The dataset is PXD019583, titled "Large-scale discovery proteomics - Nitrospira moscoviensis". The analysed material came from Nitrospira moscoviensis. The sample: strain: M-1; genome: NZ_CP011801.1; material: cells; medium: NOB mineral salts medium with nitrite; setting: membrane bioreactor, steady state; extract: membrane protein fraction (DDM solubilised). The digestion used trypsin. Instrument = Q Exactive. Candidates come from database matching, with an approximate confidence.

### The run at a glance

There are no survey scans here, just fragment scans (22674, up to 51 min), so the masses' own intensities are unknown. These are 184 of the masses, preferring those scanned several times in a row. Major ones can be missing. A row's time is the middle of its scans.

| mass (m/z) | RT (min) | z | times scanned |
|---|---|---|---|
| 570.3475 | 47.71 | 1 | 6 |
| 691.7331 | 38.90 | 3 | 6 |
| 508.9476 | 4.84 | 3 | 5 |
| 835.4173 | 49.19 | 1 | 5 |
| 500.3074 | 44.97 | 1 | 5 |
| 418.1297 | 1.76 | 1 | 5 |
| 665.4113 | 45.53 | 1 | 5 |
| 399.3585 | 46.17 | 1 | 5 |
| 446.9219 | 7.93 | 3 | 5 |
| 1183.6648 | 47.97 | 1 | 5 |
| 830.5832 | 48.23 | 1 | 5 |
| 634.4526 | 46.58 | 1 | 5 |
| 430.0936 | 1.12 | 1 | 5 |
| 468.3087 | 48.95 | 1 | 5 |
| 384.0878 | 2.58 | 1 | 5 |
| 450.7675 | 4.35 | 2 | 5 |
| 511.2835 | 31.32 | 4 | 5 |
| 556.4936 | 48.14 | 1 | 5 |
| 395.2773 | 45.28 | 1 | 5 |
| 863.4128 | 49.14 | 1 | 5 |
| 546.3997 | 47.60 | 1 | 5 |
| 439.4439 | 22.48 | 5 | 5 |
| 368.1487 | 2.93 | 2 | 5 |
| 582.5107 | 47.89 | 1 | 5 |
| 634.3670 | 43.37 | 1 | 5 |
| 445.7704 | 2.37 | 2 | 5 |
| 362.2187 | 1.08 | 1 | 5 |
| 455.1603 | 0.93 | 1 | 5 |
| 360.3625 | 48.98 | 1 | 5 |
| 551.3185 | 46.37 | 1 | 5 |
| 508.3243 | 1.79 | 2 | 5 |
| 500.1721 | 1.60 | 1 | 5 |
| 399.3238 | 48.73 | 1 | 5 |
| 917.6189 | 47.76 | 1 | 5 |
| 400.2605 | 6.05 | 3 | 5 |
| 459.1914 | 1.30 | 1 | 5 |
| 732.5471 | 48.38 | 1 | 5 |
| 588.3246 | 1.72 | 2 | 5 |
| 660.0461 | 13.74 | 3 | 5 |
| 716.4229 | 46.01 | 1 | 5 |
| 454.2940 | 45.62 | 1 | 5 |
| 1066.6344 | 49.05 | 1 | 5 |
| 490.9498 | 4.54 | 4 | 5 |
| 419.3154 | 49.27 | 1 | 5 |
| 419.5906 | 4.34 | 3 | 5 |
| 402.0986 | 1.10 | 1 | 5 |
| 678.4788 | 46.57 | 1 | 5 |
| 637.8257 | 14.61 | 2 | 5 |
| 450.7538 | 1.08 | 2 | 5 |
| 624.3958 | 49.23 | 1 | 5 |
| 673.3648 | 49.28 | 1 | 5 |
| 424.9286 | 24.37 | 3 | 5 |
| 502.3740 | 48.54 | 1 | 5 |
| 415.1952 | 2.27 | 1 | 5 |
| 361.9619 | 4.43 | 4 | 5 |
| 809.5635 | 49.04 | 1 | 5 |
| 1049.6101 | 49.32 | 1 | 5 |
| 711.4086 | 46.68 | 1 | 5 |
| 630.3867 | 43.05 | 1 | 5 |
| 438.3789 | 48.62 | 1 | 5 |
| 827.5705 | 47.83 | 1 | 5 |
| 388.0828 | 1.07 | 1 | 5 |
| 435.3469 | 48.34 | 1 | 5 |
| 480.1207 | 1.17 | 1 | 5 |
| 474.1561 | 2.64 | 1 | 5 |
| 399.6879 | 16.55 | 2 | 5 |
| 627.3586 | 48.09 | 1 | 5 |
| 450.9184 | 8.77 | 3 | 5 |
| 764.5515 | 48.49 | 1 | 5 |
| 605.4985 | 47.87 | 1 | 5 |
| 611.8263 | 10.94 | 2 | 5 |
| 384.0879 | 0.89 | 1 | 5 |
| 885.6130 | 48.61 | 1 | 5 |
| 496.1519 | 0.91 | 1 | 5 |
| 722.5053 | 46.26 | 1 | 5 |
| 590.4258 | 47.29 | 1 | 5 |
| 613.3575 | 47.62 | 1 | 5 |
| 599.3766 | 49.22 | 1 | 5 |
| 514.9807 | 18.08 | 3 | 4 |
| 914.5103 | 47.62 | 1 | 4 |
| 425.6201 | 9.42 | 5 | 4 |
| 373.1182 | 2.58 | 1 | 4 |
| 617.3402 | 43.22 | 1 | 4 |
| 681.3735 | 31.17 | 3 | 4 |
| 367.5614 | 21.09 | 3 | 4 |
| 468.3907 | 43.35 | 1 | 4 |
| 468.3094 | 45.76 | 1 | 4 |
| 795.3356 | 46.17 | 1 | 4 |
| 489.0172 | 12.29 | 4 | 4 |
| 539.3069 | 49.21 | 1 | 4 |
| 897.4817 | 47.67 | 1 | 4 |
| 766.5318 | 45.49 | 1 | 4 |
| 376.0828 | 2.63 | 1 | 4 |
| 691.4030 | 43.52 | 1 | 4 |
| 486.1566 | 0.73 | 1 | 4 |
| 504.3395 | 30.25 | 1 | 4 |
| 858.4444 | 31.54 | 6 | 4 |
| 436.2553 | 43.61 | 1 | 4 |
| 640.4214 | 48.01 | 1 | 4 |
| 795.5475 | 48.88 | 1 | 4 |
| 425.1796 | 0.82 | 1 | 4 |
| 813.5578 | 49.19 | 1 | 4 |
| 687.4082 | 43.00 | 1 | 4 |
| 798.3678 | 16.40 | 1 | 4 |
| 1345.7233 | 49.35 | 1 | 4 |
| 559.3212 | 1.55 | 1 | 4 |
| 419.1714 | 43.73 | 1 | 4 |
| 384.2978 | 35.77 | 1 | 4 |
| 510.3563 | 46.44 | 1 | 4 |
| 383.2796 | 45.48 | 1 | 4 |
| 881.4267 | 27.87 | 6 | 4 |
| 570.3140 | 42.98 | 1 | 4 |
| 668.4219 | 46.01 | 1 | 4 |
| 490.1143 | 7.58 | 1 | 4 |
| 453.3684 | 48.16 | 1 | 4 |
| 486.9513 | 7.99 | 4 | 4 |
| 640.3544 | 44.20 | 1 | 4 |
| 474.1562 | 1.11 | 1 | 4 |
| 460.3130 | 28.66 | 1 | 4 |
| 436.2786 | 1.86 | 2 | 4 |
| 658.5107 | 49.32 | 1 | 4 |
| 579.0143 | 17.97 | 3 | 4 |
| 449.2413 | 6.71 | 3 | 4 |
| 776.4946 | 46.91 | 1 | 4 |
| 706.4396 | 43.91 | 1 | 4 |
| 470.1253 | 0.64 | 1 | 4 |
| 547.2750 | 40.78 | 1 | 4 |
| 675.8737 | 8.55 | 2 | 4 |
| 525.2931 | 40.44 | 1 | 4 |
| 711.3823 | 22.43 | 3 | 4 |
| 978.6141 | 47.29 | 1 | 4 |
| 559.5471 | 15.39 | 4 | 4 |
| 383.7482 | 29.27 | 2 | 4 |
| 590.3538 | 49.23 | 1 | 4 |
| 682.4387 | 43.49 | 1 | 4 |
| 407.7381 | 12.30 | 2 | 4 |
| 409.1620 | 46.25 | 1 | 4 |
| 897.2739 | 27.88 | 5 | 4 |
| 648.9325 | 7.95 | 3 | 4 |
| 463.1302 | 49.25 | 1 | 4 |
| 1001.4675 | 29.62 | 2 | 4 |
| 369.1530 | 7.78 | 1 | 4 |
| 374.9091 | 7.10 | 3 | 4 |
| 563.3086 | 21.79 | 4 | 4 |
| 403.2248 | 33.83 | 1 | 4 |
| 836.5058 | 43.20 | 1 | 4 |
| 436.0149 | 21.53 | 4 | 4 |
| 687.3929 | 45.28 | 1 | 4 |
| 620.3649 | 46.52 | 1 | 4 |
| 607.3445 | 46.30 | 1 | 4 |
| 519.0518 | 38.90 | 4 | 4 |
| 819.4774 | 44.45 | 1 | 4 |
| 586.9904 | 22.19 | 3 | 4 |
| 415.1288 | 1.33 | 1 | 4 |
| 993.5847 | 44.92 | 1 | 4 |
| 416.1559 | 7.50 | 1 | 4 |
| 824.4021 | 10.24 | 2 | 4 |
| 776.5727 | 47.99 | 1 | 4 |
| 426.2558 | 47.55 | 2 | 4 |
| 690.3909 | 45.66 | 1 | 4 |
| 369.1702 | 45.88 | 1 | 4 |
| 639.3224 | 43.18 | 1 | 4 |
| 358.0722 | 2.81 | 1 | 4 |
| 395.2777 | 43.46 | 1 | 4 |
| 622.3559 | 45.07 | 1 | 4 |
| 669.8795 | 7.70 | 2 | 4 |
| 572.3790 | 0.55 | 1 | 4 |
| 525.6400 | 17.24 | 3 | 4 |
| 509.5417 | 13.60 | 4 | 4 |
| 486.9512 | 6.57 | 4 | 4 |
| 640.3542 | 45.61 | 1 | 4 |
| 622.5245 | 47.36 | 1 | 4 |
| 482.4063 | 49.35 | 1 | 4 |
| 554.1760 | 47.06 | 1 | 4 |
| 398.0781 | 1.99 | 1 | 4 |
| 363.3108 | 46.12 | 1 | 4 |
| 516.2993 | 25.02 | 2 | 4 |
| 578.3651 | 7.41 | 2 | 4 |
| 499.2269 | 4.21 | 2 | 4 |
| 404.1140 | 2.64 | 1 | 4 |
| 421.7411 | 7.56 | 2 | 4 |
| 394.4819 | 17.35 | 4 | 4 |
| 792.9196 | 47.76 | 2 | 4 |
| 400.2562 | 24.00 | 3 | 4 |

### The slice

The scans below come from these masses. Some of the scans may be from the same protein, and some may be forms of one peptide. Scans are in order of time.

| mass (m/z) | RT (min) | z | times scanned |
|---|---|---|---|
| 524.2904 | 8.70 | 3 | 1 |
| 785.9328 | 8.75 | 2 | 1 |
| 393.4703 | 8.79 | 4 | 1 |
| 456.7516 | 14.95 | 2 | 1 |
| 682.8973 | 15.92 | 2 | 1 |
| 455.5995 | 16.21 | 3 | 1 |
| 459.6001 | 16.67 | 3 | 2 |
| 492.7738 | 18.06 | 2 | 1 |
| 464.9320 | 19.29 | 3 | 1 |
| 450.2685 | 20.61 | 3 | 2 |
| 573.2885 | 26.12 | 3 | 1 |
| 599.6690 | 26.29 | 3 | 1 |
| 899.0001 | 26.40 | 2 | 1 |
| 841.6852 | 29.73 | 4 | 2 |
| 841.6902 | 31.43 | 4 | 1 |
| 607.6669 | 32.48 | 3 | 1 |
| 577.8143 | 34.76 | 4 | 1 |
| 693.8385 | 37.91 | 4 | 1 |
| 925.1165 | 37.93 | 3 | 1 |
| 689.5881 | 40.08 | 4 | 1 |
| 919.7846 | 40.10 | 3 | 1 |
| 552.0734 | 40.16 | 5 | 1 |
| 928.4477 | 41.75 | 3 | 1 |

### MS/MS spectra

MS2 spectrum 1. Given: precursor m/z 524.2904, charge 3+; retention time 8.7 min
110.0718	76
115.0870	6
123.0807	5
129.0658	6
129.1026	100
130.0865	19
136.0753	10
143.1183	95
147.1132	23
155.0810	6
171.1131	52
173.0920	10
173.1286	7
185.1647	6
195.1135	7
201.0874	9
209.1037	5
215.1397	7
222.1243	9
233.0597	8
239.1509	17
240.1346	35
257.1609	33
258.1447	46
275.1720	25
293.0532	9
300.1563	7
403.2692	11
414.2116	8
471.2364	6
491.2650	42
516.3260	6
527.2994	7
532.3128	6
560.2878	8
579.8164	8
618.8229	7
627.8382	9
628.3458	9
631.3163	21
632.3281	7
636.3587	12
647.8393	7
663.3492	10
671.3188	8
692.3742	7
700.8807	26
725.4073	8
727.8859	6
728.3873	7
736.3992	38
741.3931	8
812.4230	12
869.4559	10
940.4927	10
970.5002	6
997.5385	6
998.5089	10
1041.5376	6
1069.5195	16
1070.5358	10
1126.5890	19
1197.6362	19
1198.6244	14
Annotation: 147.1132 y1+, 275.1720 y2+, 403.2692 y3+, 532.3128 y4+, 579.8164 y9++, 636.3587 y10++, 700.8807 y11++, 736.3992 y12++, 491.2650 y12+++, 171.1131 b2+, 300.1563 b3+, 812.4230 b7+, 129.1026 y1-H2O+, 130.0865 y1-NH3+, 257.1609 y2-H2O+, 258.1447 y2-NH3+, 727.8859 y12-NH3++, 143.1183 a2+, 728.3873 y12-NH3++ M+1
Proposed sequence: VAELNREVQEKQK [99%]
Protein: Putative Outer membrane chaperone Skp (Modular protein) (NITMOv2_3539, A0A0K2GG71)

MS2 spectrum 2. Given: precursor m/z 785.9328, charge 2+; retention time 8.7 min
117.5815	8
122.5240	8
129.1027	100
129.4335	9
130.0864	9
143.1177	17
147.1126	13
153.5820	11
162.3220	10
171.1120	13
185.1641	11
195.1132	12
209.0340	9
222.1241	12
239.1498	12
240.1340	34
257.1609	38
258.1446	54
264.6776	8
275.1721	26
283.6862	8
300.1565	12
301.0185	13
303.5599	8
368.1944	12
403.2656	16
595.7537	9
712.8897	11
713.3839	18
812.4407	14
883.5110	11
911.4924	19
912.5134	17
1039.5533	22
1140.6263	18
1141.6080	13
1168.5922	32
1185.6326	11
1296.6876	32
The same neutral mass as scan 1, in a different charge state and at about the same time. The peaks in common include that scan's b2+, b3+, y1+, y2+ and y3+.
Annotation: 147.1126 y1+, 275.1721 y2+, 403.2656 y3+, 171.1120 b2+, 300.1565 b3+, 911.4924 b8+, 1039.5533 b9+, 1168.5922 b10+, 1296.6876 b11+, 129.1027 y1-H2O+, 130.0864 y1-NH3+, 257.1609 y2-H2O+, 258.1446 y2-NH3+, 1141.6080 y9-NH3+, 143.1177 a2+
Proposed sequence: VAELNREVQEKQK [99%]
Protein: Putative Outer membrane chaperone Skp (Modular protein) (NITMOv2_3539, A0A0K2GG71)

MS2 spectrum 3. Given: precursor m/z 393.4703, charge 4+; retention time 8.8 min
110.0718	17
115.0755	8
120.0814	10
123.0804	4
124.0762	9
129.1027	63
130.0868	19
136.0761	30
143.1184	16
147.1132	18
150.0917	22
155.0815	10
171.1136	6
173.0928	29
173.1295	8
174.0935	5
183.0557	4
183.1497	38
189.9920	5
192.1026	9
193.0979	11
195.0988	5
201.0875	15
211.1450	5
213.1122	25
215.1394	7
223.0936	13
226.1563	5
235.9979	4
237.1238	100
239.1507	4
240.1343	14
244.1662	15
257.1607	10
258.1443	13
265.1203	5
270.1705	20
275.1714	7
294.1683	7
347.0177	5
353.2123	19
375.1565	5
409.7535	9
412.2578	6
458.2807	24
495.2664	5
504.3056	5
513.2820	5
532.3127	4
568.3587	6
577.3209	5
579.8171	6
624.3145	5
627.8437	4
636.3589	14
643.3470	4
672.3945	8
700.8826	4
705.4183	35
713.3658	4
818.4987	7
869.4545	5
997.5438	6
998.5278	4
Same neutral mass as scan 2, in a different charge state and at about the same time. Shared peaks include scan 2's b2+, y1+ and y2+.
Annotation: 147.1132 y1+, 275.1714 y2+, 532.3127 y4+, 579.8171 y9++, 636.3589 y10++, 700.8826 y11++, 171.1136 b2+, 129.1027 y1-H2O+, 130.0868 y1-NH3+, 257.1607 y2-H2O+, 258.1443 y2-NH3+, 643.3470 y5-NH3+, 627.8437 y10-NH3++, 143.1184 a2+
Proposed sequence: VAELNREVQEKQK [90%]
Protein: Putative Outer membrane chaperone Skp (Modular protein) (NITMOv2_3539, A0A0K2GG71)

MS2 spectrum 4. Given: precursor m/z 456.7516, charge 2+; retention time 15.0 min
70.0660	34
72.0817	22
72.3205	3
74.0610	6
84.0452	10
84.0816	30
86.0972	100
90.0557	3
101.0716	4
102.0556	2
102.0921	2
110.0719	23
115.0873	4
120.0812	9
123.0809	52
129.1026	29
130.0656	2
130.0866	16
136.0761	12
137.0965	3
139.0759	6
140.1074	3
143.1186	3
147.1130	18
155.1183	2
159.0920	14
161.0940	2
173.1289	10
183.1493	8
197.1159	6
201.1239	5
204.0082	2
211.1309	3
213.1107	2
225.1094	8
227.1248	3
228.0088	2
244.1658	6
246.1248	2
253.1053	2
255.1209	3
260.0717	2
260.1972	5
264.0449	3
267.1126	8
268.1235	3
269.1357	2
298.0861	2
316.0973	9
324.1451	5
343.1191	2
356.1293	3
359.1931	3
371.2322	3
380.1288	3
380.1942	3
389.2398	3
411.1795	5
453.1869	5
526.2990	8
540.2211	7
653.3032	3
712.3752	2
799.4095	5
Annotation: 147.1130 y1+, 260.1972 y2+, 389.2398 y3+, 526.2990 y4+, 712.3752 y5+, 799.4095 y6+, 201.1239 b2+, 653.3032 b5+, 129.1026 y1-H2O+, 130.0866 y1-NH3+, 371.2322 y3-H2O+, 173.1289 a2+, 380.1942 HEI internal, 411.1795 SWH internal, 453.1869 WHE internal, 540.2211 SWHE internal, 84.0452 imm E-H2O, 84.0816 imm K-NH3, 86.0972 imm L/I, 102.0556 imm E, 110.0719 imm H, 159.0920 imm W
Proposed sequence: LSWHEIK [95%]
Protein: a variant or close relative of Putative Nitrite oxidoreductase, alpha subunit (NITMOv2_4538, A0A0K2GJY5)

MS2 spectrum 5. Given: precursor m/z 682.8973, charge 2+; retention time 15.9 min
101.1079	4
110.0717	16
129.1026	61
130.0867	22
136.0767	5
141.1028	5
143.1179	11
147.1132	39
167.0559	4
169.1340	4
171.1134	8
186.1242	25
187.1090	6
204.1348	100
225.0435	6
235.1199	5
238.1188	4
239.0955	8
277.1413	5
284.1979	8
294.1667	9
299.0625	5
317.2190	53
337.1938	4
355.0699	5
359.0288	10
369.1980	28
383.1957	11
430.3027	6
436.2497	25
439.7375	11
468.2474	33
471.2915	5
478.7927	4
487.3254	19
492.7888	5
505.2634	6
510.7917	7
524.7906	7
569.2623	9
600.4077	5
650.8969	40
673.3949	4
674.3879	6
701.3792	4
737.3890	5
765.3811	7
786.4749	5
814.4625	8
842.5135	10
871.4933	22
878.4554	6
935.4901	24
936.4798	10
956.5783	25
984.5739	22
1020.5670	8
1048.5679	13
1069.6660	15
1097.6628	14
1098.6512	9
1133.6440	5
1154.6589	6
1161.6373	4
Annotation: 147.1132 y1+, 204.1348 y2+, 317.2190 y3+, 430.3027 y4+, 487.3254 y5+, 600.4077 y6+, 294.1667 b2+, 569.2623 b5+, 765.3811 b7+, 383.1957 b7++, 439.7375 b8++, 935.4901 b9+, 468.2474 b9++, 1048.5679 b10+, 524.7906 b10++, 129.1026 y1-H2O+, 130.0867 y1-NH3+, 186.1242 y2-H2O+, 187.1090 y2-NH3+, 277.1413 b2-NH3+, 505.2634 b5-CH4SO+, 871.4933 b9-CH4SO+, 984.5739 b10-CH4SO+, 1097.6628 b11-CH4SO+, 737.3890 a7+, 650.8969 precursor-CH4SO++, 674.3879 precursor-NH3++, 143.1179 LG-CO internal, 171.1134 LG internal, 284.1979 LGI internal, 101.1079 imm K, 110.0717 imm H
Proposed sequence: HRAGM[Oxidation]PVLGILGK [99%]
Protein: Putative Nitrite oxidoreductase, alpha subunit (NITMOv2_4538, A0A0K2GJY5)

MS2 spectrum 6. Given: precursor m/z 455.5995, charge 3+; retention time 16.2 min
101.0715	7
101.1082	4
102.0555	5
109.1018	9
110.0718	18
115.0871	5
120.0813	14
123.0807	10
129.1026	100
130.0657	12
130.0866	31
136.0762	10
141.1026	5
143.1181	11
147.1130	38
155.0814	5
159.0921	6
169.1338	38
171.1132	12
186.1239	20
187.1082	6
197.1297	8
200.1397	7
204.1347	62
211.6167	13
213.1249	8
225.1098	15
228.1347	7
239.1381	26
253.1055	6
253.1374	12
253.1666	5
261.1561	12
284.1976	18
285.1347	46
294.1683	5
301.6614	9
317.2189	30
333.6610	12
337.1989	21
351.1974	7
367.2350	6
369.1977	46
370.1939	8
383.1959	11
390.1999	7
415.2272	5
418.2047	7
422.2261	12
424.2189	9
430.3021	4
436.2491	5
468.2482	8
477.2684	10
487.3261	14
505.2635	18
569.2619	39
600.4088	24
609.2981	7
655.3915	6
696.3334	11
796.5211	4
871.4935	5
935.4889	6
The same neutral mass as scan 5, in a different charge state and at about the same time. Recurring here: scan 5's b9+, b9++, y1+, y2+, y3+, y4+, y5+ and y6+.
Annotation: 147.1130 y1+, 204.1347 y2+, 317.2189 y3+, 430.3021 y4+, 487.3261 y5+, 600.4088 y6+, 294.1683 b2+, 422.2261 b4+, 211.6167 b4++, 569.2619 b5+, 285.1347 b5++, 333.6610 b6++, 383.1959 b7++, 935.4889 b9+, 468.2482 b9++, 129.1026 y1-H2O+, 130.0866 y1-NH3+, 186.1239 y2-H2O+, 187.1082 y2-NH3+, 505.2635 b5-CH4SO+, 871.4935 b9-CH4SO+, 284.1976 LGI internal, 367.2350 PVLG internal, 101.1082 imm K, 110.0718 imm H
Proposed sequence: HRAGM[Oxidation]PVLGILGK [99%]
Protein: Putative Nitrite oxidoreductase, alpha subunit (NITMOv2_4538, A0A0K2GJY5)

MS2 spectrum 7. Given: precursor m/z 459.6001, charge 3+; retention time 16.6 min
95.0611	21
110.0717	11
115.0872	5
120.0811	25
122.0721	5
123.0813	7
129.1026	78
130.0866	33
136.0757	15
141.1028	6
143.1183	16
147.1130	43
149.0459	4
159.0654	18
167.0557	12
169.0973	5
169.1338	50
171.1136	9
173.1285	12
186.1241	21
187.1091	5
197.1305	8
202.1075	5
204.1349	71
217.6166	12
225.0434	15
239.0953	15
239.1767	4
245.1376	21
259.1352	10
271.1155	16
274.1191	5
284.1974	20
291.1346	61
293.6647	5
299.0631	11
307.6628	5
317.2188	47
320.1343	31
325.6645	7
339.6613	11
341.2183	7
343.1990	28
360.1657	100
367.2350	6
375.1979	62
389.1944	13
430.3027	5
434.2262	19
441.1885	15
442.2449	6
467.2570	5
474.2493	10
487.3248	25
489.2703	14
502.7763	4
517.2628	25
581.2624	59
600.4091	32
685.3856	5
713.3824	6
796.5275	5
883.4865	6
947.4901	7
Annotation: 147.1130 y1+, 204.1349 y2+, 317.2188 y3+, 430.3027 y4+, 487.3248 y5+, 600.4091 y6+, 796.5275 y8+, 581.2624 b5+, 291.1346 b5++, 339.6613 b6++, 389.1944 b7++, 947.4901 b9+, 474.2493 b9++, 129.1026 y1-H2O+, 130.0866 y1-NH3+, 186.1241 y2-H2O+, 187.1091 y2-NH3+, 284.1974 LGI internal, 341.2183 GILG internal, 367.2350 PVLG internal, 110.0717 imm H
Proposed sequence: [Formyl]-HRAGMPVLGILGK [30%]
Protein: Putative Nitrite oxidoreductase, alpha subunit (NITMOv2_4538, A0A0K2GJY5), if the peptide is right

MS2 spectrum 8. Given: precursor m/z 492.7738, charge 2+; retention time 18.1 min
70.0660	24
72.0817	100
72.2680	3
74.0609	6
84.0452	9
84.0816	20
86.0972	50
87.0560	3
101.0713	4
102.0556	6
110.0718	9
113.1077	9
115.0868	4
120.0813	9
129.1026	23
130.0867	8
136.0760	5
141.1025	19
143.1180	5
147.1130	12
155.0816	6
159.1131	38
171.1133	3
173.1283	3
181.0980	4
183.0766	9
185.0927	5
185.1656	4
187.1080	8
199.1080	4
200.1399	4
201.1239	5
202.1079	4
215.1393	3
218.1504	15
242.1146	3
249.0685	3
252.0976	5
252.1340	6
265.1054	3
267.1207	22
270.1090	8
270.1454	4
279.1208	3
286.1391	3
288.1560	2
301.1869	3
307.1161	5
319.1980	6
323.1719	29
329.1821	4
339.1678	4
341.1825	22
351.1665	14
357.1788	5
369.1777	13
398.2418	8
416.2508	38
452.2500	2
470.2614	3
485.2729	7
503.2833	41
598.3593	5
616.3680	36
Annotation: 147.1130 y1+, 218.1504 y2+, 319.1980 y3+, 416.2508 y4+, 503.2833 y5+, 616.3680 y6+, 183.0766 b2+, 270.1090 b3+, 369.1777 b4+, 129.1026 y1-H2O+, 130.0867 y1-NH3+, 200.1399 y2-H2O+, 201.1239 y2-NH3+, 301.1869 y3-H2O+, 398.2418 y4-H2O+, 485.2729 y5-H2O+, 598.3593 y6-H2O+, 252.0976 b3-H2O+, 351.1665 b4-H2O+, 84.0452 a1+, 155.0816 a2+, 242.1146 a3+, 341.1825 a4+, 159.1131 SV-CO internal, 171.1133 PT-CO internal, 181.0980 PT-H2O internal, 185.0927 SP internal, 187.1080 SV internal, 199.1080 PT internal, 252.1340 PTA-H2O internal, 270.1454 PTA internal, 286.1391 SPT internal, 357.1788 SPTA internal, 70.0660 imm P, 72.0817 imm V, 74.0609 imm T, 84.0816 imm K-NH3, 86.0972 imm L/I, 101.0713 imm Q
Proposed sequence: [Gln->pyro-Glu]-QASVLSPTAK [99%]
Protein: Putative Outer membrane chaperone Skp (Modular protein) (NITMOv2_3539, A0A0K2GG71)

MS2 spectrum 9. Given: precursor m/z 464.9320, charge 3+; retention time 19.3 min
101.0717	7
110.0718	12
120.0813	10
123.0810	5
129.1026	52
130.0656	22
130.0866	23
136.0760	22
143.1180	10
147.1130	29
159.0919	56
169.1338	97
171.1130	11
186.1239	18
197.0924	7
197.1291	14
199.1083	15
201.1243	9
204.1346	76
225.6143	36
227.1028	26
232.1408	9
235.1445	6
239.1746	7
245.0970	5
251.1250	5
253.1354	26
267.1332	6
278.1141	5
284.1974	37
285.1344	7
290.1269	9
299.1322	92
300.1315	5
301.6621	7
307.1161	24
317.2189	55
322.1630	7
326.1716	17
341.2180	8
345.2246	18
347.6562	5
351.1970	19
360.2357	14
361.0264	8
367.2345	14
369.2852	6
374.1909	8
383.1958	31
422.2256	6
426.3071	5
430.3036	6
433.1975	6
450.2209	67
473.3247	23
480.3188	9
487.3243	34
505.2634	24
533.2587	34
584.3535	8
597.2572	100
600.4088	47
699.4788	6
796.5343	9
Relative to scan 5, the neutral mass is about 27.99 Da heavier. Shared peaks include that scan's y1+, y2+, y3+, y4+, y5+ and y6+. Moved by the same mass: scan 5's b2+ to 322.1630, b5+ to 597.2572.
Annotation: 147.1130 y1+, 204.1346 y2+, 317.2189 y3+, 430.3036 y4+, 487.3243 y5+, 600.4088 y6+, 699.4788 y7+, 796.5343 y8+, 322.1630 b2+, 450.2209 b4+, 225.6143 b4++, 597.2572 b5+, 299.1322 b5++, 347.6562 b6++, 129.1026 y1-H2O+, 130.0866 y1-NH3+, 186.1239 y2-H2O+, 433.1975 b4-NH3+, 533.2587 b5-CH4SO+, 290.1269 b5-H2O++, 422.2256 a4+, 143.1180 LG-CO internal, 169.1338 PV-CO internal, 171.1130 LG internal, 197.1291 PV internal, 245.0970 M[Oxidation]P internal, 284.1974 LGI internal, 341.2180 GILG internal, 367.2345 PVLG internal, 480.3188 PVLGI internal, 110.0718 imm H
Proposed sequence: [Formyl]-HRAGM[Oxidation]PVLGILGK [85%]
Protein: Putative Nitrite oxidoreductase, alpha subunit (NITMOv2_4538, A0A0K2GJY5)

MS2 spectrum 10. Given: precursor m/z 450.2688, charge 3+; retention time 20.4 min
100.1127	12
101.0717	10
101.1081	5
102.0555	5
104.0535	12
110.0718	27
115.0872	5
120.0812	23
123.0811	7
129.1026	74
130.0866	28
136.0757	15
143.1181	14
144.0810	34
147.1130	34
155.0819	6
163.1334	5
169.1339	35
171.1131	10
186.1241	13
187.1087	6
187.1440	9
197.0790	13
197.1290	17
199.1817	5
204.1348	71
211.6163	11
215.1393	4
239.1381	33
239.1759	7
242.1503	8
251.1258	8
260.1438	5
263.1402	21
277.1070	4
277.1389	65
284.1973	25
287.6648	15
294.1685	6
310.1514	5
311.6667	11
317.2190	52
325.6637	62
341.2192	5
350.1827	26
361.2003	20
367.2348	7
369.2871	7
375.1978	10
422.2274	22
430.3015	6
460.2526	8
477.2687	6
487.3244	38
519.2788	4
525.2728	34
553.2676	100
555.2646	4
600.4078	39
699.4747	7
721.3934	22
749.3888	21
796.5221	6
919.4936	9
Compared with scan 6, the neutral mass is about 15.99 Da lighter. Shared peaks include scan 6's b4+, b4++, y1+, y2+, y3+, y4+, y5+ and y6+. Shifted by that mass, divided by the ion's charge: that scan's b5+ to 553.2676, b5++ to 277.1389, b6++ to 325.6637, b7++ to 375.1978, b9+ to 919.4936.
Annotation: 147.1130 y1+, 204.1348 y2+, 317.2190 y3+, 430.3015 y4+, 487.3244 y5+, 600.4078 y6+, 699.4747 y7+, 294.1685 b2+, 422.2274 b4+, 211.6163 b4++, 553.2676 b5+, 277.1389 b5++, 325.6637 b6++, 749.3888 b7+, 375.1978 b7++, 919.4936 b9+, 460.2526 b9++, 129.1026 y1-H2O+, 130.0866 y1-NH3+, 186.1241 y2-H2O+, 187.1087 y2-NH3+, 525.2728 a5+, 721.3934 a7+, 143.1181 LG-CO internal, 169.1339 PV-CO internal, 171.1131 LG internal, 197.1290 PV internal, 284.1973 LGI internal, 341.2192 GILG internal, 367.2348 PVLG internal, 101.1081 imm K, 104.0535 imm M, 110.0718 imm H
Proposed sequence: HRAGMPVLGILGK [99%]
Protein: Putative Nitrite oxidoreductase, alpha subunit (NITMOv2_4538, A0A0K2GJY5)

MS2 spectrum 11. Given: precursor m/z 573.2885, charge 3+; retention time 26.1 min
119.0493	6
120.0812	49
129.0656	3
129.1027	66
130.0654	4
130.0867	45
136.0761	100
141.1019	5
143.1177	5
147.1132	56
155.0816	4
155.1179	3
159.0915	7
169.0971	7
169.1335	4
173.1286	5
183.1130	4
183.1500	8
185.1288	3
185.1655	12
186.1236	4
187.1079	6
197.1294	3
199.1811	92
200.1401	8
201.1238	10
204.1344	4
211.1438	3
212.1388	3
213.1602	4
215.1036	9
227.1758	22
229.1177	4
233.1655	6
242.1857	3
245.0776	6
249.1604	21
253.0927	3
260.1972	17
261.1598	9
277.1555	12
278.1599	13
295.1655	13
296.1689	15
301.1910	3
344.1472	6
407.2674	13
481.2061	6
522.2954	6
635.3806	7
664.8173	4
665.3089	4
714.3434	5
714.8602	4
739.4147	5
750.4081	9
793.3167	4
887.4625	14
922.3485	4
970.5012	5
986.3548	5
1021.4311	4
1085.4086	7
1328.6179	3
Annotation: 147.1132 y1+, 260.1972 y2+, 407.2674 y3+, 204.1344 y3++, 522.2954 y4+, 635.3806 y5+, 750.4081 y6+, 887.4625 y7+, 227.1758 b2+, 129.1027 y1-H2O+, 130.0867 y1-NH3+, 242.1857 y2-H2O+, 970.5012 y8-CH4SO+, 1328.6179 y11-CH4SO+, 199.1811 a2+, 185.1655 IV-CO internal, 187.1079 VD-CO internal, 201.1238 DI-CO internal, 213.1602 IV internal, 215.1036 VD internal, 229.1177 DI internal, 233.1655 FL-CO internal, 245.0776 DE internal, 253.0927 HD internal, 261.1598 FL internal, 344.1472 VDE internal, 481.2061 HDID internal, 120.0812 imm F
Proposed sequence: IIVDENM[Oxidation]HDIDFLK [99%]
Protein: a variant or close relative of Putative Nitrite oxidoreductase, alpha subunit (NITMOv2_4538, A0A0K2GJY5)

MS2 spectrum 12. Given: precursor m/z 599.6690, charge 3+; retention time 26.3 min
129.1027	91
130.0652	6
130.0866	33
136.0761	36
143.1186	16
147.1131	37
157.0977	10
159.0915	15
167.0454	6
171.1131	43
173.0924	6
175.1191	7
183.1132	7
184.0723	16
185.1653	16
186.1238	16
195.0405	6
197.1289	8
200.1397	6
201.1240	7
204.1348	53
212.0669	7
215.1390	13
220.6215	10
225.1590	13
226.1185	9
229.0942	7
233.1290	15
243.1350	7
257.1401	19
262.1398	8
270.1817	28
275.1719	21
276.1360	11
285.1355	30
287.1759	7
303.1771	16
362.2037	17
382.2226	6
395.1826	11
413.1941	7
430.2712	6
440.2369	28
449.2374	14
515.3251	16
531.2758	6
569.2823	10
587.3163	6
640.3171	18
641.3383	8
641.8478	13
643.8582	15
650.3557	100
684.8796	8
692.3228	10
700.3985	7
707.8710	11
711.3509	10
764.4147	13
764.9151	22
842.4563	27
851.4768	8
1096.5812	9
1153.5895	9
Annotation: 147.1131 y1+, 204.1348 y2+, 275.1719 y3+, 362.2037 y4+, 449.2374 y5+, 692.3228 y7+, 650.3557 y12++, 707.8710 y13++, 764.4147 y14++, 842.4563 y16++, 171.1131 b2+, 270.1817 b3+, 129.1027 y1-H2O+, 130.0866 y1-NH3+, 186.1238 y2-H2O+, 173.0924 y4-NH3++, 641.8478 y12-NH3++, 143.1186 a2+, 157.0977 GV internal, 226.1185 PQ internal, 382.2226 PQR internal, 764.9151 y14++ M+1
Proposed sequence: IGVIDPQRILNESSAGK [99%]
Protein: Putative Outer membrane chaperone Skp (Modular protein) (NITMOv2_3539, A0A0K2GG71)

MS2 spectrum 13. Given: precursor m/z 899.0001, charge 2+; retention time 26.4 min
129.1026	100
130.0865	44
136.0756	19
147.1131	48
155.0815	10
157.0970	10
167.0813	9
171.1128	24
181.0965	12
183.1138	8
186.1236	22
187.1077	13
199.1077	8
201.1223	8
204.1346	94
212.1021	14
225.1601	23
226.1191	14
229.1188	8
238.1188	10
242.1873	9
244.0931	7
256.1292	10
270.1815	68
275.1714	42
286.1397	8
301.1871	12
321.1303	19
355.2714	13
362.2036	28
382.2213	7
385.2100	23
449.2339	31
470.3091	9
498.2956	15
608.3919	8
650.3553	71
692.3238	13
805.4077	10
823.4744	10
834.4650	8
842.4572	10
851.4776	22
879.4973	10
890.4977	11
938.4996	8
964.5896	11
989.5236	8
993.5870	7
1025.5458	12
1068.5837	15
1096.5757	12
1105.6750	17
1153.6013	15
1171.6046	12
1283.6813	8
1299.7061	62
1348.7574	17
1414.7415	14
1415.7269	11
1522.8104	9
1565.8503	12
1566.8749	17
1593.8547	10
The same neutral mass as scan 12, in a different charge state and at about the same time. Shared peaks include that scan's y1+, y2+, y3+, y4+, y5+, y7+, y12++ and y16++.
Annotation: 147.1131 y1+, 204.1346 y2+, 275.1714 y3+, 362.2036 y4+, 449.2339 y5+, 692.3238 y7+, 805.4077 y8+, 1299.7061 y12+, 650.3553 y12++, 1414.7415 y13+, 842.4572 y16++, 171.1128 b2+, 270.1815 b3+, 498.2956 b5+, 879.4973 b8+, 1105.6750 b10+, 1348.7574 b12+, 1522.8104 b14+, 1593.8547 b15+, 129.1026 y1-H2O+, 130.0865 y1-NH3+, 186.1236 y2-H2O+, 187.1077 y2-NH3+, 242.1873 a3+, 157.0970 GV internal, 201.1223 ID-CO internal, 226.1191 PQ internal, 229.1188 ID internal, 244.0931 NE internal, 382.2213 PQR internal, 385.2100 GVID internal, 608.3919 PQRIL internal
Proposed sequence: IGVIDPQRILNESSAGK [99%]
Protein: Putative Outer membrane chaperone Skp (Modular protein) (NITMOv2_3539, A0A0K2GG71)

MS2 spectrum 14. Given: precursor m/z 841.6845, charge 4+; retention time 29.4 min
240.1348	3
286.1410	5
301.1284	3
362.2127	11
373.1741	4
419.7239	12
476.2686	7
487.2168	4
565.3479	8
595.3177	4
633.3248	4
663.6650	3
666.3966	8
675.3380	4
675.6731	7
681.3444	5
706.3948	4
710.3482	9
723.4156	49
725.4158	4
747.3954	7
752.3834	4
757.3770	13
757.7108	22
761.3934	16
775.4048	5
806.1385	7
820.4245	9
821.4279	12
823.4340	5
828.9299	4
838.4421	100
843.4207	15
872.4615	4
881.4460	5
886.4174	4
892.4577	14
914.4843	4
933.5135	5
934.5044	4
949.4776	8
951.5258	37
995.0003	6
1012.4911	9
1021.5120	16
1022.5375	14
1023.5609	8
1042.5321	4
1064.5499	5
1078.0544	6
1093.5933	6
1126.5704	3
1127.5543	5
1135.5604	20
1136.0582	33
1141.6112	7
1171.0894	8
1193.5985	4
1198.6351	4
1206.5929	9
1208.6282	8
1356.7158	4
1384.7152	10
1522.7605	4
Annotation: 565.3479 y4+, 666.3966 y5+, 723.4156 y6+, 362.2127 y6++, 914.4843 b8+, 1042.5321 b9+, 1141.6112 b10+, 1198.6351 b11+, 1384.7152 b12+, 761.3934 b13++, 706.3948 y6-NH3+, 820.4245 y7-NH3+, 933.5135 y8-NH3+, 595.3177 y11-H2O++, 752.3834 b13-H2O++, 1127.5543 b20-H2O++, 1356.7158 a12+, 286.1410 GID internal, 373.1741 SGID internal
Proposed sequence: [Gln->pyro-Glu]-QAVPLHREQVGWHYTNSGIDAALNGTYRVK [90%]
Protein: a variant or close relative of Putative Nitrite oxidoreductase, alpha subunit (NITMOv2_4538, A0A0K2GJY5)

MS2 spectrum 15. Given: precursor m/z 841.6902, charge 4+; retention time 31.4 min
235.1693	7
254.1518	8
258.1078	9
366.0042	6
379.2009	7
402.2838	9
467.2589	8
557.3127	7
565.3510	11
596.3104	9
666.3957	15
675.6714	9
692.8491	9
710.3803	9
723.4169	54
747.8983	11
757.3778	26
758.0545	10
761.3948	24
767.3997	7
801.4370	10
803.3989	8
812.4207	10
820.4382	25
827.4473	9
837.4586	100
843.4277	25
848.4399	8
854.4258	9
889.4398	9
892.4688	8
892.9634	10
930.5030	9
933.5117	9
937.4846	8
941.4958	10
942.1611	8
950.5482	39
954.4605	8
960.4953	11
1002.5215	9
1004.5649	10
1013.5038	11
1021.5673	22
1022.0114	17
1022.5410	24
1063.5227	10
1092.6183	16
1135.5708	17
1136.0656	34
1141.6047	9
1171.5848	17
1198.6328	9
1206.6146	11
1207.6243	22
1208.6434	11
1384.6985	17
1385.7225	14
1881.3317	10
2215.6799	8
The same precursor as scan 14, but 2 min later. The peaks in common include scan 14's b10+, b11+, b12+, b13++, y4+, y5+ and y6+.
Annotation: 402.2838 y3+, 565.3510 y4+, 666.3957 y5+, 723.4169 y6+, 837.4586 y7+, 950.5482 y8+, 1021.5673 y9+, 1092.6183 y10+, 1207.6243 y11+, 379.2009 b4+, 1141.6047 b10+, 1198.6328 b11+, 1384.6985 b12+, 692.8491 b12++, 761.3948 b13++, 820.4382 y7-NH3+, 933.5117 y8-NH3+, 467.2589 y8-NH3++, 1004.5649 y9-NH3+, 1013.5038 b18-H2O++, 254.1518 a3+, 258.1078 EQ internal
Proposed sequence: [Gln->pyro-Glu]-QAVPLHREQVGWHYTNSGIDAALNGTYRVK [90%]
Protein: a variant or close relative of Putative Nitrite oxidoreductase, alpha subunit (NITMOv2_4538, A0A0K2GJY5)

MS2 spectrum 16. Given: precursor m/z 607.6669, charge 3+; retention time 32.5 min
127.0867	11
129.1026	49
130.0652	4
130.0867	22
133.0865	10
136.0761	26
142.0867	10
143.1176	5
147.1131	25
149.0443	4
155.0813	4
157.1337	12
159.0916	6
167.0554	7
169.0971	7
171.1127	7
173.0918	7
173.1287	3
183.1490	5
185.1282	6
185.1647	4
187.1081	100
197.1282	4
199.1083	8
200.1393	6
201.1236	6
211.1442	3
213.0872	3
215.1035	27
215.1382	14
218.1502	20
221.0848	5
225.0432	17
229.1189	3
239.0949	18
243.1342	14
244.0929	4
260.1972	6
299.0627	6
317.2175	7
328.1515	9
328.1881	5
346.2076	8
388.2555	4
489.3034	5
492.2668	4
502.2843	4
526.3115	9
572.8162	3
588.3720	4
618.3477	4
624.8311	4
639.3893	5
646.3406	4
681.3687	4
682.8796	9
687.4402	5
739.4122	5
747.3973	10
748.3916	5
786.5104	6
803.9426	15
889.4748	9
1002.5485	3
Annotation: 147.1131 y1+, 218.1502 y2+, 317.2175 y3+, 388.2555 y4+, 489.3034 y5+, 618.3477 y6+, 682.8796 y12++, 747.3973 y13++, 803.9426 y14++, 215.1035 b2+, 328.1881 b3+, 129.1026 y1-H2O+, 130.0867 y1-NH3+, 200.1393 y2-H2O+, 201.1236 y2-NH3+, 187.1081 a2+
Proposed sequence: DVLESFRDKLETAVAK [99%]
Protein: Putative Outer membrane chaperone Skp (Modular protein) (NITMOv2_3539, A0A0K2GG71)

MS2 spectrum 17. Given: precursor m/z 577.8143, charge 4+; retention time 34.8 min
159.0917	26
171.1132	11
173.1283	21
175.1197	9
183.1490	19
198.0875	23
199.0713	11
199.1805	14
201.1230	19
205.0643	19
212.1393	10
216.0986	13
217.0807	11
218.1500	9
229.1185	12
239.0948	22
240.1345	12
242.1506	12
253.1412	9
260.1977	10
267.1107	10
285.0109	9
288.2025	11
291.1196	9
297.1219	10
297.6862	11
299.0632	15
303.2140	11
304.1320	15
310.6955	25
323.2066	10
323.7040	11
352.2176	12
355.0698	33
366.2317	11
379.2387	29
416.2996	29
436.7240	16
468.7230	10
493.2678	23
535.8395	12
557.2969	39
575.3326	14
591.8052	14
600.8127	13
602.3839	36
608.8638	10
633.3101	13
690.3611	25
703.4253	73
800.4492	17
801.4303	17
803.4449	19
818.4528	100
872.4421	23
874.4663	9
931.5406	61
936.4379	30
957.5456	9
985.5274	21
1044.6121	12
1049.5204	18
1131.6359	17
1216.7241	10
Annotation: 303.2140 y2+, 416.2996 y3+, 602.3839 y4+, 703.4253 y5+, 352.2176 y5++, 818.4528 y6+, 931.5406 y7+, 1044.6121 y8+, 1131.6359 y9+, 874.4663 y15++, 205.0643 b2+, 304.1320 b3+, 936.4379 b9+, 468.7230 b9++, 1049.5204 b10+, 800.4492 y6-H2O+, 801.4303 y6-NH3+, 240.1345 b3-CH4SO+, 872.4421 b9-CH4SO+, 985.5274 b10-CH4SO+, 171.1132 GI internal, 173.1283 VT-CO internal, 198.0875 QS-H2O internal, 199.0713 DT-H2O internal, 201.1230 VT internal, 216.0986 QS internal, 217.0807 DT internal, 229.1185 LD internal, 242.1506 IQ internal, 159.0917 imm W
Proposed sequence: M[Oxidation]GVTRFNGGIQSLLDTWIRK [99%]
Protein: a variant or close relative of Putative Nitrite oxidoreductase, alpha subunit (NITMOv2_4538, A0A0K2GJY5)

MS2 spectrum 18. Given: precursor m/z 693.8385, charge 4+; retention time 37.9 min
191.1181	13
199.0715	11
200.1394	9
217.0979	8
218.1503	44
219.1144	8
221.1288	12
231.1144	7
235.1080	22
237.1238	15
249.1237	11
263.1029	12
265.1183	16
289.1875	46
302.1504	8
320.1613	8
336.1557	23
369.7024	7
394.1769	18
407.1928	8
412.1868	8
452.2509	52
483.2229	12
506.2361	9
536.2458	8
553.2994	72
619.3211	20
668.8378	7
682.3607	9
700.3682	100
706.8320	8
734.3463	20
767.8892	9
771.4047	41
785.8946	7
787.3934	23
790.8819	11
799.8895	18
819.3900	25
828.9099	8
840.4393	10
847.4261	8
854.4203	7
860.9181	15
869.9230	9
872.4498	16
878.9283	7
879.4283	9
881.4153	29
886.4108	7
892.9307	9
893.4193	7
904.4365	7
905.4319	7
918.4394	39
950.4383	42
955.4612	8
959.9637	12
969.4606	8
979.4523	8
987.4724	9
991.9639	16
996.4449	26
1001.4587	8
Annotation: 218.1503 y2+, 289.1875 y3+, 452.2509 y4+, 553.2994 y5+, 700.3682 y6+, 771.4047 y7+, 872.4498 y8+, 987.4724 y9+, 263.1029 b2+, 506.2361 b4+, 881.4153 b7+, 996.4449 b8+, 706.8320 b11++, 799.8895 b13++, 892.9307 b14++, 950.4383 b15++, 200.1394 y2-H2O+, 682.3607 y6-H2O+, 969.4606 y9-H2O+, 790.8819 b13-H2O++, 991.9639 b16-H2O++, 235.1080 a2+, 191.1181 AF-CO internal, 219.1144 AF internal, 221.1288 FT-CO internal, 231.1144 FT-H2O internal, 237.1238 TY-CO internal, 249.1237 FT internal, 265.1183 TY internal, 302.1504 TAF-H2O internal, 320.1613 TAF internal, 336.1557 TYA internal, 394.1769 FTY-H2O internal, 407.1928 TYAA internal, 412.1868 FTY internal, 483.2229 AFTY internal
Proposed sequence: FDSRFLDDM[Oxidation]LRVSWDTAFTYAAK picked at isotope +1 [99%]
Protein: Putative Nitrite oxidoreductase, alpha subunit (NITMOv2_4538, A0A0K2GJY5)

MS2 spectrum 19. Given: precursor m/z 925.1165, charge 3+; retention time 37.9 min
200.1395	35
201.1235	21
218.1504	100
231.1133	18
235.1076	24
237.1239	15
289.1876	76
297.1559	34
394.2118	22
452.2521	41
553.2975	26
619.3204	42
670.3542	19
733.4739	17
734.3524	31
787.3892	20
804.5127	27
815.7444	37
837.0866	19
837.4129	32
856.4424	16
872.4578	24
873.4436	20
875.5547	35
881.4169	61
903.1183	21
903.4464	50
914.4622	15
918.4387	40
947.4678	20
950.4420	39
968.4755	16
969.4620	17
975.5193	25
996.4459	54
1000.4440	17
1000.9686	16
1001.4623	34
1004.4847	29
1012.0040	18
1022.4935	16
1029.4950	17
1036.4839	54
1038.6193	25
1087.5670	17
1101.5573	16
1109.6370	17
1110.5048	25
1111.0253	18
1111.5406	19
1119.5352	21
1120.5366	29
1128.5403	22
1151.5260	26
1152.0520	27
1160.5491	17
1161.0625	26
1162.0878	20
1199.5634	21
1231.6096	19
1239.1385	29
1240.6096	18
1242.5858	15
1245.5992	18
Annotation: 218.1504 y2+, 289.1876 y3+, 452.2521 y4+, 553.2975 y5+, 872.4578 y8+, 837.0866 y21+++, 881.4169 b7+, 996.4459 b8+, 950.4420 b15++, 1000.9686 b16++, 1036.4839 b17++, 1160.5491 b19++, 200.1395 y2-H2O+, 201.1235 y2-NH3+, 969.4620 y9-H2O+, 1242.5858 y11-H2O+, 1151.5260 b19-H2O++, 235.1076 a2+, 903.1183 precursor-CH4SO+++, 918.4387 precursor-H2O+++, 903.4464 precursor-CH4SO+++ M+1, 1001.4623 b16++ M+1
Proposed sequence: FDSRFLDDM[Oxidation]LRVSWDTAFTYAAK picked at isotope +2 [90%]
Protein: Putative Nitrite oxidoreductase, alpha subunit (NITMOv2_4538, A0A0K2GJY5)

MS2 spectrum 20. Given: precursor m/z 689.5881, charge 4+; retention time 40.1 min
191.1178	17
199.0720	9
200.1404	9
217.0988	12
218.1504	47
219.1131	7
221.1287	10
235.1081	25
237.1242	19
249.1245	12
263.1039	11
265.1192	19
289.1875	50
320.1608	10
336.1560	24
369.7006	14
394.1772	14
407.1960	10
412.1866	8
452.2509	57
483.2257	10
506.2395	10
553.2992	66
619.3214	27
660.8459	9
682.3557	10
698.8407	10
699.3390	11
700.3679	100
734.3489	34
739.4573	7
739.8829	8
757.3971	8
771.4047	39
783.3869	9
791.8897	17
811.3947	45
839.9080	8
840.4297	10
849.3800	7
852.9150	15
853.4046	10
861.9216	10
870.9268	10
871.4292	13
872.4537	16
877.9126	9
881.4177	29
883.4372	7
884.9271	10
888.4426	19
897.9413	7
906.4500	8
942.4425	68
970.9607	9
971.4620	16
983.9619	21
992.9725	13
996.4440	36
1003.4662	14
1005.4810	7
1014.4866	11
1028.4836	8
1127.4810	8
Annotation: 218.1504 y2+, 289.1875 y3+, 452.2509 y4+, 553.2992 y5+, 700.3679 y6+, 771.4047 y7+, 872.4537 y8+, 263.1039 b2+, 506.2395 b4+, 881.4177 b7+, 996.4440 b8+, 1127.4810 b9+, 698.8407 b11++, 791.8897 b13++, 884.9271 b14++, 942.4425 b15++, 992.9725 b16++, 1028.4836 b17++, 200.1404 y2-H2O+, 682.3557 y6-H2O+, 983.9619 b16-H2O++, 235.1081 a2+, 191.1178 AF-CO internal, 219.1131 AF internal, 221.1287 FT-CO internal, 237.1242 TY-CO internal, 249.1245 FT internal, 265.1192 TY internal, 320.1608 TAF internal, 336.1560 TYA internal, 394.1772 FTY-H2O internal, 407.1960 TYAA internal, 412.1866 FTY internal, 483.2257 AFTY internal, 699.3390 b11++ M+1
Proposed sequence: FDSRFLDDMLRVSWDTAFTYAAK [98%]
Protein: Putative Nitrite oxidoreductase, alpha subunit (NITMOv2_4538, A0A0K2GJY5)

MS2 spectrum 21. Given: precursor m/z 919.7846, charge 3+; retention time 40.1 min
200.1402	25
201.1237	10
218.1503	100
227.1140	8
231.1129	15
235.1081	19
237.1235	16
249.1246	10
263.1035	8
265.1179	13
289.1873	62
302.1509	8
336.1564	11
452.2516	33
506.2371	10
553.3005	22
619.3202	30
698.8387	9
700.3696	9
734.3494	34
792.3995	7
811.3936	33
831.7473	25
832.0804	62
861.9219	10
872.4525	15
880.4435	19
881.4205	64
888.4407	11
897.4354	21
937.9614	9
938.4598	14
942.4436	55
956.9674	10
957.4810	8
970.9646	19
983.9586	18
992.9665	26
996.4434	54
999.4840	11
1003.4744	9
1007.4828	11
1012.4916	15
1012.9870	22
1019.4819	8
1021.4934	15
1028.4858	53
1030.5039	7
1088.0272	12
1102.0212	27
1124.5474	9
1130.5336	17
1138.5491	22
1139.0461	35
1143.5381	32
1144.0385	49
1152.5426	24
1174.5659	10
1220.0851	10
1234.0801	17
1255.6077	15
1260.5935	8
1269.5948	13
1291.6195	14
Annotation: 218.1503 y2+, 289.1873 y3+, 452.2516 y4+, 553.3005 y5+, 700.3696 y6+, 872.4525 y8+, 1260.5935 y11+, 880.4435 y15++, 937.9614 y16++, 831.7473 y21+++, 263.1035 b2+, 506.2371 b4+, 881.4205 b7+, 996.4434 b8+, 698.8387 b11++, 942.4436 b15++, 992.9665 b16++, 1028.4858 b17++, 1102.0212 b18++, 1152.5426 b19++, 1234.0801 b20++, 1269.5948 b21++, 200.1402 y2-H2O+, 201.1237 y2-NH3+, 983.9586 b16-H2O++, 1019.4819 b17-H2O++, 1143.5381 b19-H2O++, 1144.0385 b19-NH3++, 235.1081 a2+, 231.1129 FT-H2O internal, 237.1235 TY-CO internal, 249.1246 FT internal, 265.1179 TY internal, 336.1564 TYA internal, 832.0804 y21+++ M+1, 938.4598 y16++ M+1
Proposed sequence: FDSRFLDDMLRVSWDTAFTYAAK picked at isotope +2 [99%]
Protein: Putative Nitrite oxidoreductase, alpha subunit (NITMOv2_4538, A0A0K2GJY5)

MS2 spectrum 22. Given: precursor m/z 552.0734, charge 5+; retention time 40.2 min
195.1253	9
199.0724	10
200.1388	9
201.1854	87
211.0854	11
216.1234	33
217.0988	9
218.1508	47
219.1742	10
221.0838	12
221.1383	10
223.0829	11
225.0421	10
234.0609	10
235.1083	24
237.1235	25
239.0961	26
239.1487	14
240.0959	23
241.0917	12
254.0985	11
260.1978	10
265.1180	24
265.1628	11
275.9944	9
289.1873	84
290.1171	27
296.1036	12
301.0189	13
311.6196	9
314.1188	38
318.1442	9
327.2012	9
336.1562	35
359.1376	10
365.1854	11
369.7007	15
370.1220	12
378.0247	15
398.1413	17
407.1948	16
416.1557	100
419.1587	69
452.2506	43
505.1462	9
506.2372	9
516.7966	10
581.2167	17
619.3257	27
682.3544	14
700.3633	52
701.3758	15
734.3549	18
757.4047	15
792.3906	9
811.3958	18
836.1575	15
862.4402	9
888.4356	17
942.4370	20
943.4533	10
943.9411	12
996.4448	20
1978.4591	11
Annotation: 218.1508 y2+, 289.1873 y3+, 452.2506 y4+, 700.3633 y6+, 506.2372 b4+, 996.4448 b8+, 942.4370 b15++, 200.1388 y2-H2O+, 682.3544 y6-H2O+, 235.1083 a2+, 318.1442 TYA-H2O internal, 336.1562 TYA internal, 407.1948 TYAA internal
Proposed sequence: FDSRFLDDMLRVSWDTAFTYAAK picked at isotope +1 [90%]
Protein: Putative Nitrite oxidoreductase, alpha subunit (NITMOv2_4538, A0A0K2GJY5)

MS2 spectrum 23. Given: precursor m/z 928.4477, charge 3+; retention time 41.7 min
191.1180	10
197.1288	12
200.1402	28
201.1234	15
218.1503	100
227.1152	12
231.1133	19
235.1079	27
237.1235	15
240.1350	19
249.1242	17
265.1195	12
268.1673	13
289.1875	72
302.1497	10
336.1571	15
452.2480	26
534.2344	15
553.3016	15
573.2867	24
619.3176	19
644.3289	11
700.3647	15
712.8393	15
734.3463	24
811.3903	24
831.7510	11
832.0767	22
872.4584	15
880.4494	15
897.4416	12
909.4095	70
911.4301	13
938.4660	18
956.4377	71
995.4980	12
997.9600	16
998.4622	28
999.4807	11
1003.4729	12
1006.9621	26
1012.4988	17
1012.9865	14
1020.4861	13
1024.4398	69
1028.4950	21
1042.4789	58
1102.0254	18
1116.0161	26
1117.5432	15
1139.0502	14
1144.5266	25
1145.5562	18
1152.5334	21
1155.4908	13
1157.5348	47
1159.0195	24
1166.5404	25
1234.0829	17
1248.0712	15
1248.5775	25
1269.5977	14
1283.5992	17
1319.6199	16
Against scan 20, the neutral mass is about 28.00 Da heavier. The peaks in common include that scan's y2+, y3+, y4+, y5+, y6+ and y8+. Moved by the same mass, divided by the ion's charge: that scan's b4+ to 534.2344, b7+ to 909.4095, b8+ to 1024.4398, b9+ to 1155.4908, b11++ to 712.8393.
Annotation: 218.1503 y2+, 289.1875 y3+, 452.2480 y4+, 553.3016 y5+, 700.3647 y6+, 872.4584 y8+, 880.4494 y15++, 831.7510 y21+++, 534.2344 b4+, 909.4095 b7+, 1024.4398 b8+, 1155.4908 b9+, 712.8393 b11++, 956.4377 b15++, 1006.9621 b16++, 1042.4789 b17++, 1116.0161 b18++, 1166.5404 b19++, 1248.0712 b20++, 1283.5992 b21++, 200.1402 y2-H2O+, 201.1234 y2-NH3+, 997.9600 b16-H2O++, 998.4622 b16-NH3++, 1157.5348 b19-H2O++, 231.1133 FT-H2O internal, 235.1079 YA internal, 237.1235 TY-CO internal, 249.1242 FT internal, 265.1195 TY internal, 336.1571 TYA internal, 1248.5775 b20++ M+1
Proposed sequence: [Formyl]-FDSRFLDDMLRVSWDTAFTYAAK [60%]; FDS[Formyl]RFLDDMLRVSWDTAFTYAAK [10%]
Too few site-determining ions to place the modification firmly.
Protein: Putative Nitrite oxidoreductase, alpha subunit (NITMOv2_4538, A0A0K2GJY5), if the peptide is right

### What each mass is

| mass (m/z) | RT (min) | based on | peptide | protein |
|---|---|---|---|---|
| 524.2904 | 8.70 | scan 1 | VAELNREVQEKQK | Putative Outer membrane chaperone Skp (Modular protein) (A0A0K2GG71) |
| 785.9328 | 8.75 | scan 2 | VAELNREVQEKQK | Putative Outer membrane chaperone Skp (Modular protein) (A0A0K2GG71) |
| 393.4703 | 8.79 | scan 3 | VAELNREVQEKQK | Putative Outer membrane chaperone Skp (Modular protein) (A0A0K2GG71) |
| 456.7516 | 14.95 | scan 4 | LSWHEIK | a variant or close relative of Putative Nitrite oxidoreductase, alpha subunit (A0A0K2GJY5) |
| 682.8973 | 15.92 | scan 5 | HRAGM[Oxidation]PVLGILGK | Putative Nitrite oxidoreductase, alpha subunit (A0A0K2GJY5) |
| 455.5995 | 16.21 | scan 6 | HRAGM[Oxidation]PVLGILGK | Putative Nitrite oxidoreductase, alpha subunit (A0A0K2GJY5) |
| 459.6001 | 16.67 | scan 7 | [Formyl]-HRAGMPVLGILGK (only a guess) | Putative Nitrite oxidoreductase, alpha subunit (A0A0K2GJY5), if the peptide is right |
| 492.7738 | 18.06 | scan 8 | [Gln->pyro-Glu]-QASVLSPTAK | Putative Outer membrane chaperone Skp (Modular protein) (A0A0K2GG71) |
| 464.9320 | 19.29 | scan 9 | [Formyl]-HRAGM[Oxidation]PVLGILGK | Putative Nitrite oxidoreductase, alpha subunit (A0A0K2GJY5) |
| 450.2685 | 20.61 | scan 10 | HRAGMPVLGILGK | Putative Nitrite oxidoreductase, alpha subunit (A0A0K2GJY5) |
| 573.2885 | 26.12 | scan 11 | IIVDENM[Oxidation]HDIDFLK | a variant or close relative of Putative Nitrite oxidoreductase, alpha subunit (A0A0K2GJY5) |
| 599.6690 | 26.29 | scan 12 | IGVIDPQRILNESSAGK | Putative Outer membrane chaperone Skp (Modular protein) (A0A0K2GG71) |
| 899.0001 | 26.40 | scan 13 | IGVIDPQRILNESSAGK | Putative Outer membrane chaperone Skp (Modular protein) (A0A0K2GG71) |
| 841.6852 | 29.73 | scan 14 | [Gln->pyro-Glu]-QAVPLHREQVGWHYTNSGIDAALNGTYRVK | a variant or close relative of Putative Nitrite oxidoreductase, alpha subunit (A0A0K2GJY5) |
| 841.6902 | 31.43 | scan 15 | [Gln->pyro-Glu]-QAVPLHREQVGWHYTNSGIDAALNGTYRVK | a variant or close relative of Putative Nitrite oxidoreductase, alpha subunit (A0A0K2GJY5) |
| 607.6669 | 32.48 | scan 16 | DVLESFRDKLETAVAK | Putative Outer membrane chaperone Skp (Modular protein) (A0A0K2GG71) |
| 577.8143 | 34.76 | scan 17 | M[Oxidation]GVTRFNGGIQSLLDTWIRK | a variant or close relative of Putative Nitrite oxidoreductase, alpha subunit (A0A0K2GJY5) |
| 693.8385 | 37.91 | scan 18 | FDSRFLDDM[Oxidation]LRVSWDTAFTYAAK picked at isotope +1 | Putative Nitrite oxidoreductase, alpha subunit (A0A0K2GJY5) |
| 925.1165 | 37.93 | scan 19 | FDSRFLDDM[Oxidation]LRVSWDTAFTYAAK picked at isotope +2 | Putative Nitrite oxidoreductase, alpha subunit (A0A0K2GJY5) |
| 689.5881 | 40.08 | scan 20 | FDSRFLDDMLRVSWDTAFTYAAK | Putative Nitrite oxidoreductase, alpha subunit (A0A0K2GJY5) |
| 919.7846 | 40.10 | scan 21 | FDSRFLDDMLRVSWDTAFTYAAK picked at isotope +2 | Putative Nitrite oxidoreductase, alpha subunit (A0A0K2GJY5) |
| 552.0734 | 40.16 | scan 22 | FDSRFLDDMLRVSWDTAFTYAAK picked at isotope +1 | Putative Nitrite oxidoreductase, alpha subunit (A0A0K2GJY5) |
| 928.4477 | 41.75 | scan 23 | [Formyl]-FDSRFLDDMLRVSWDTAFTYAAK (uncertain) | Putative Nitrite oxidoreductase, alpha subunit (A0A0K2GJY5), if the peptide is right |

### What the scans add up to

- Scans 1, 2, 3, 8, 12, 13 and 16: 4 peptides of Putative Outer membrane chaperone Skp (Modular protein) (NITMOv2_3539, A0A0K2GG71). These scans cover residues 91-107, 141-150 and 168-196 of its 237 residues.
- Scans 4, 5, 6, 9, 10, 11, 14, 15, 17, 18, 19, 20, 21 and 22: 6 peptides of Putative Nitrite oxidoreductase, alpha subunit (NITMOv2_4538, A0A0K2GJY5) or of its close relatives. Scans 7 and 23 may belong here too.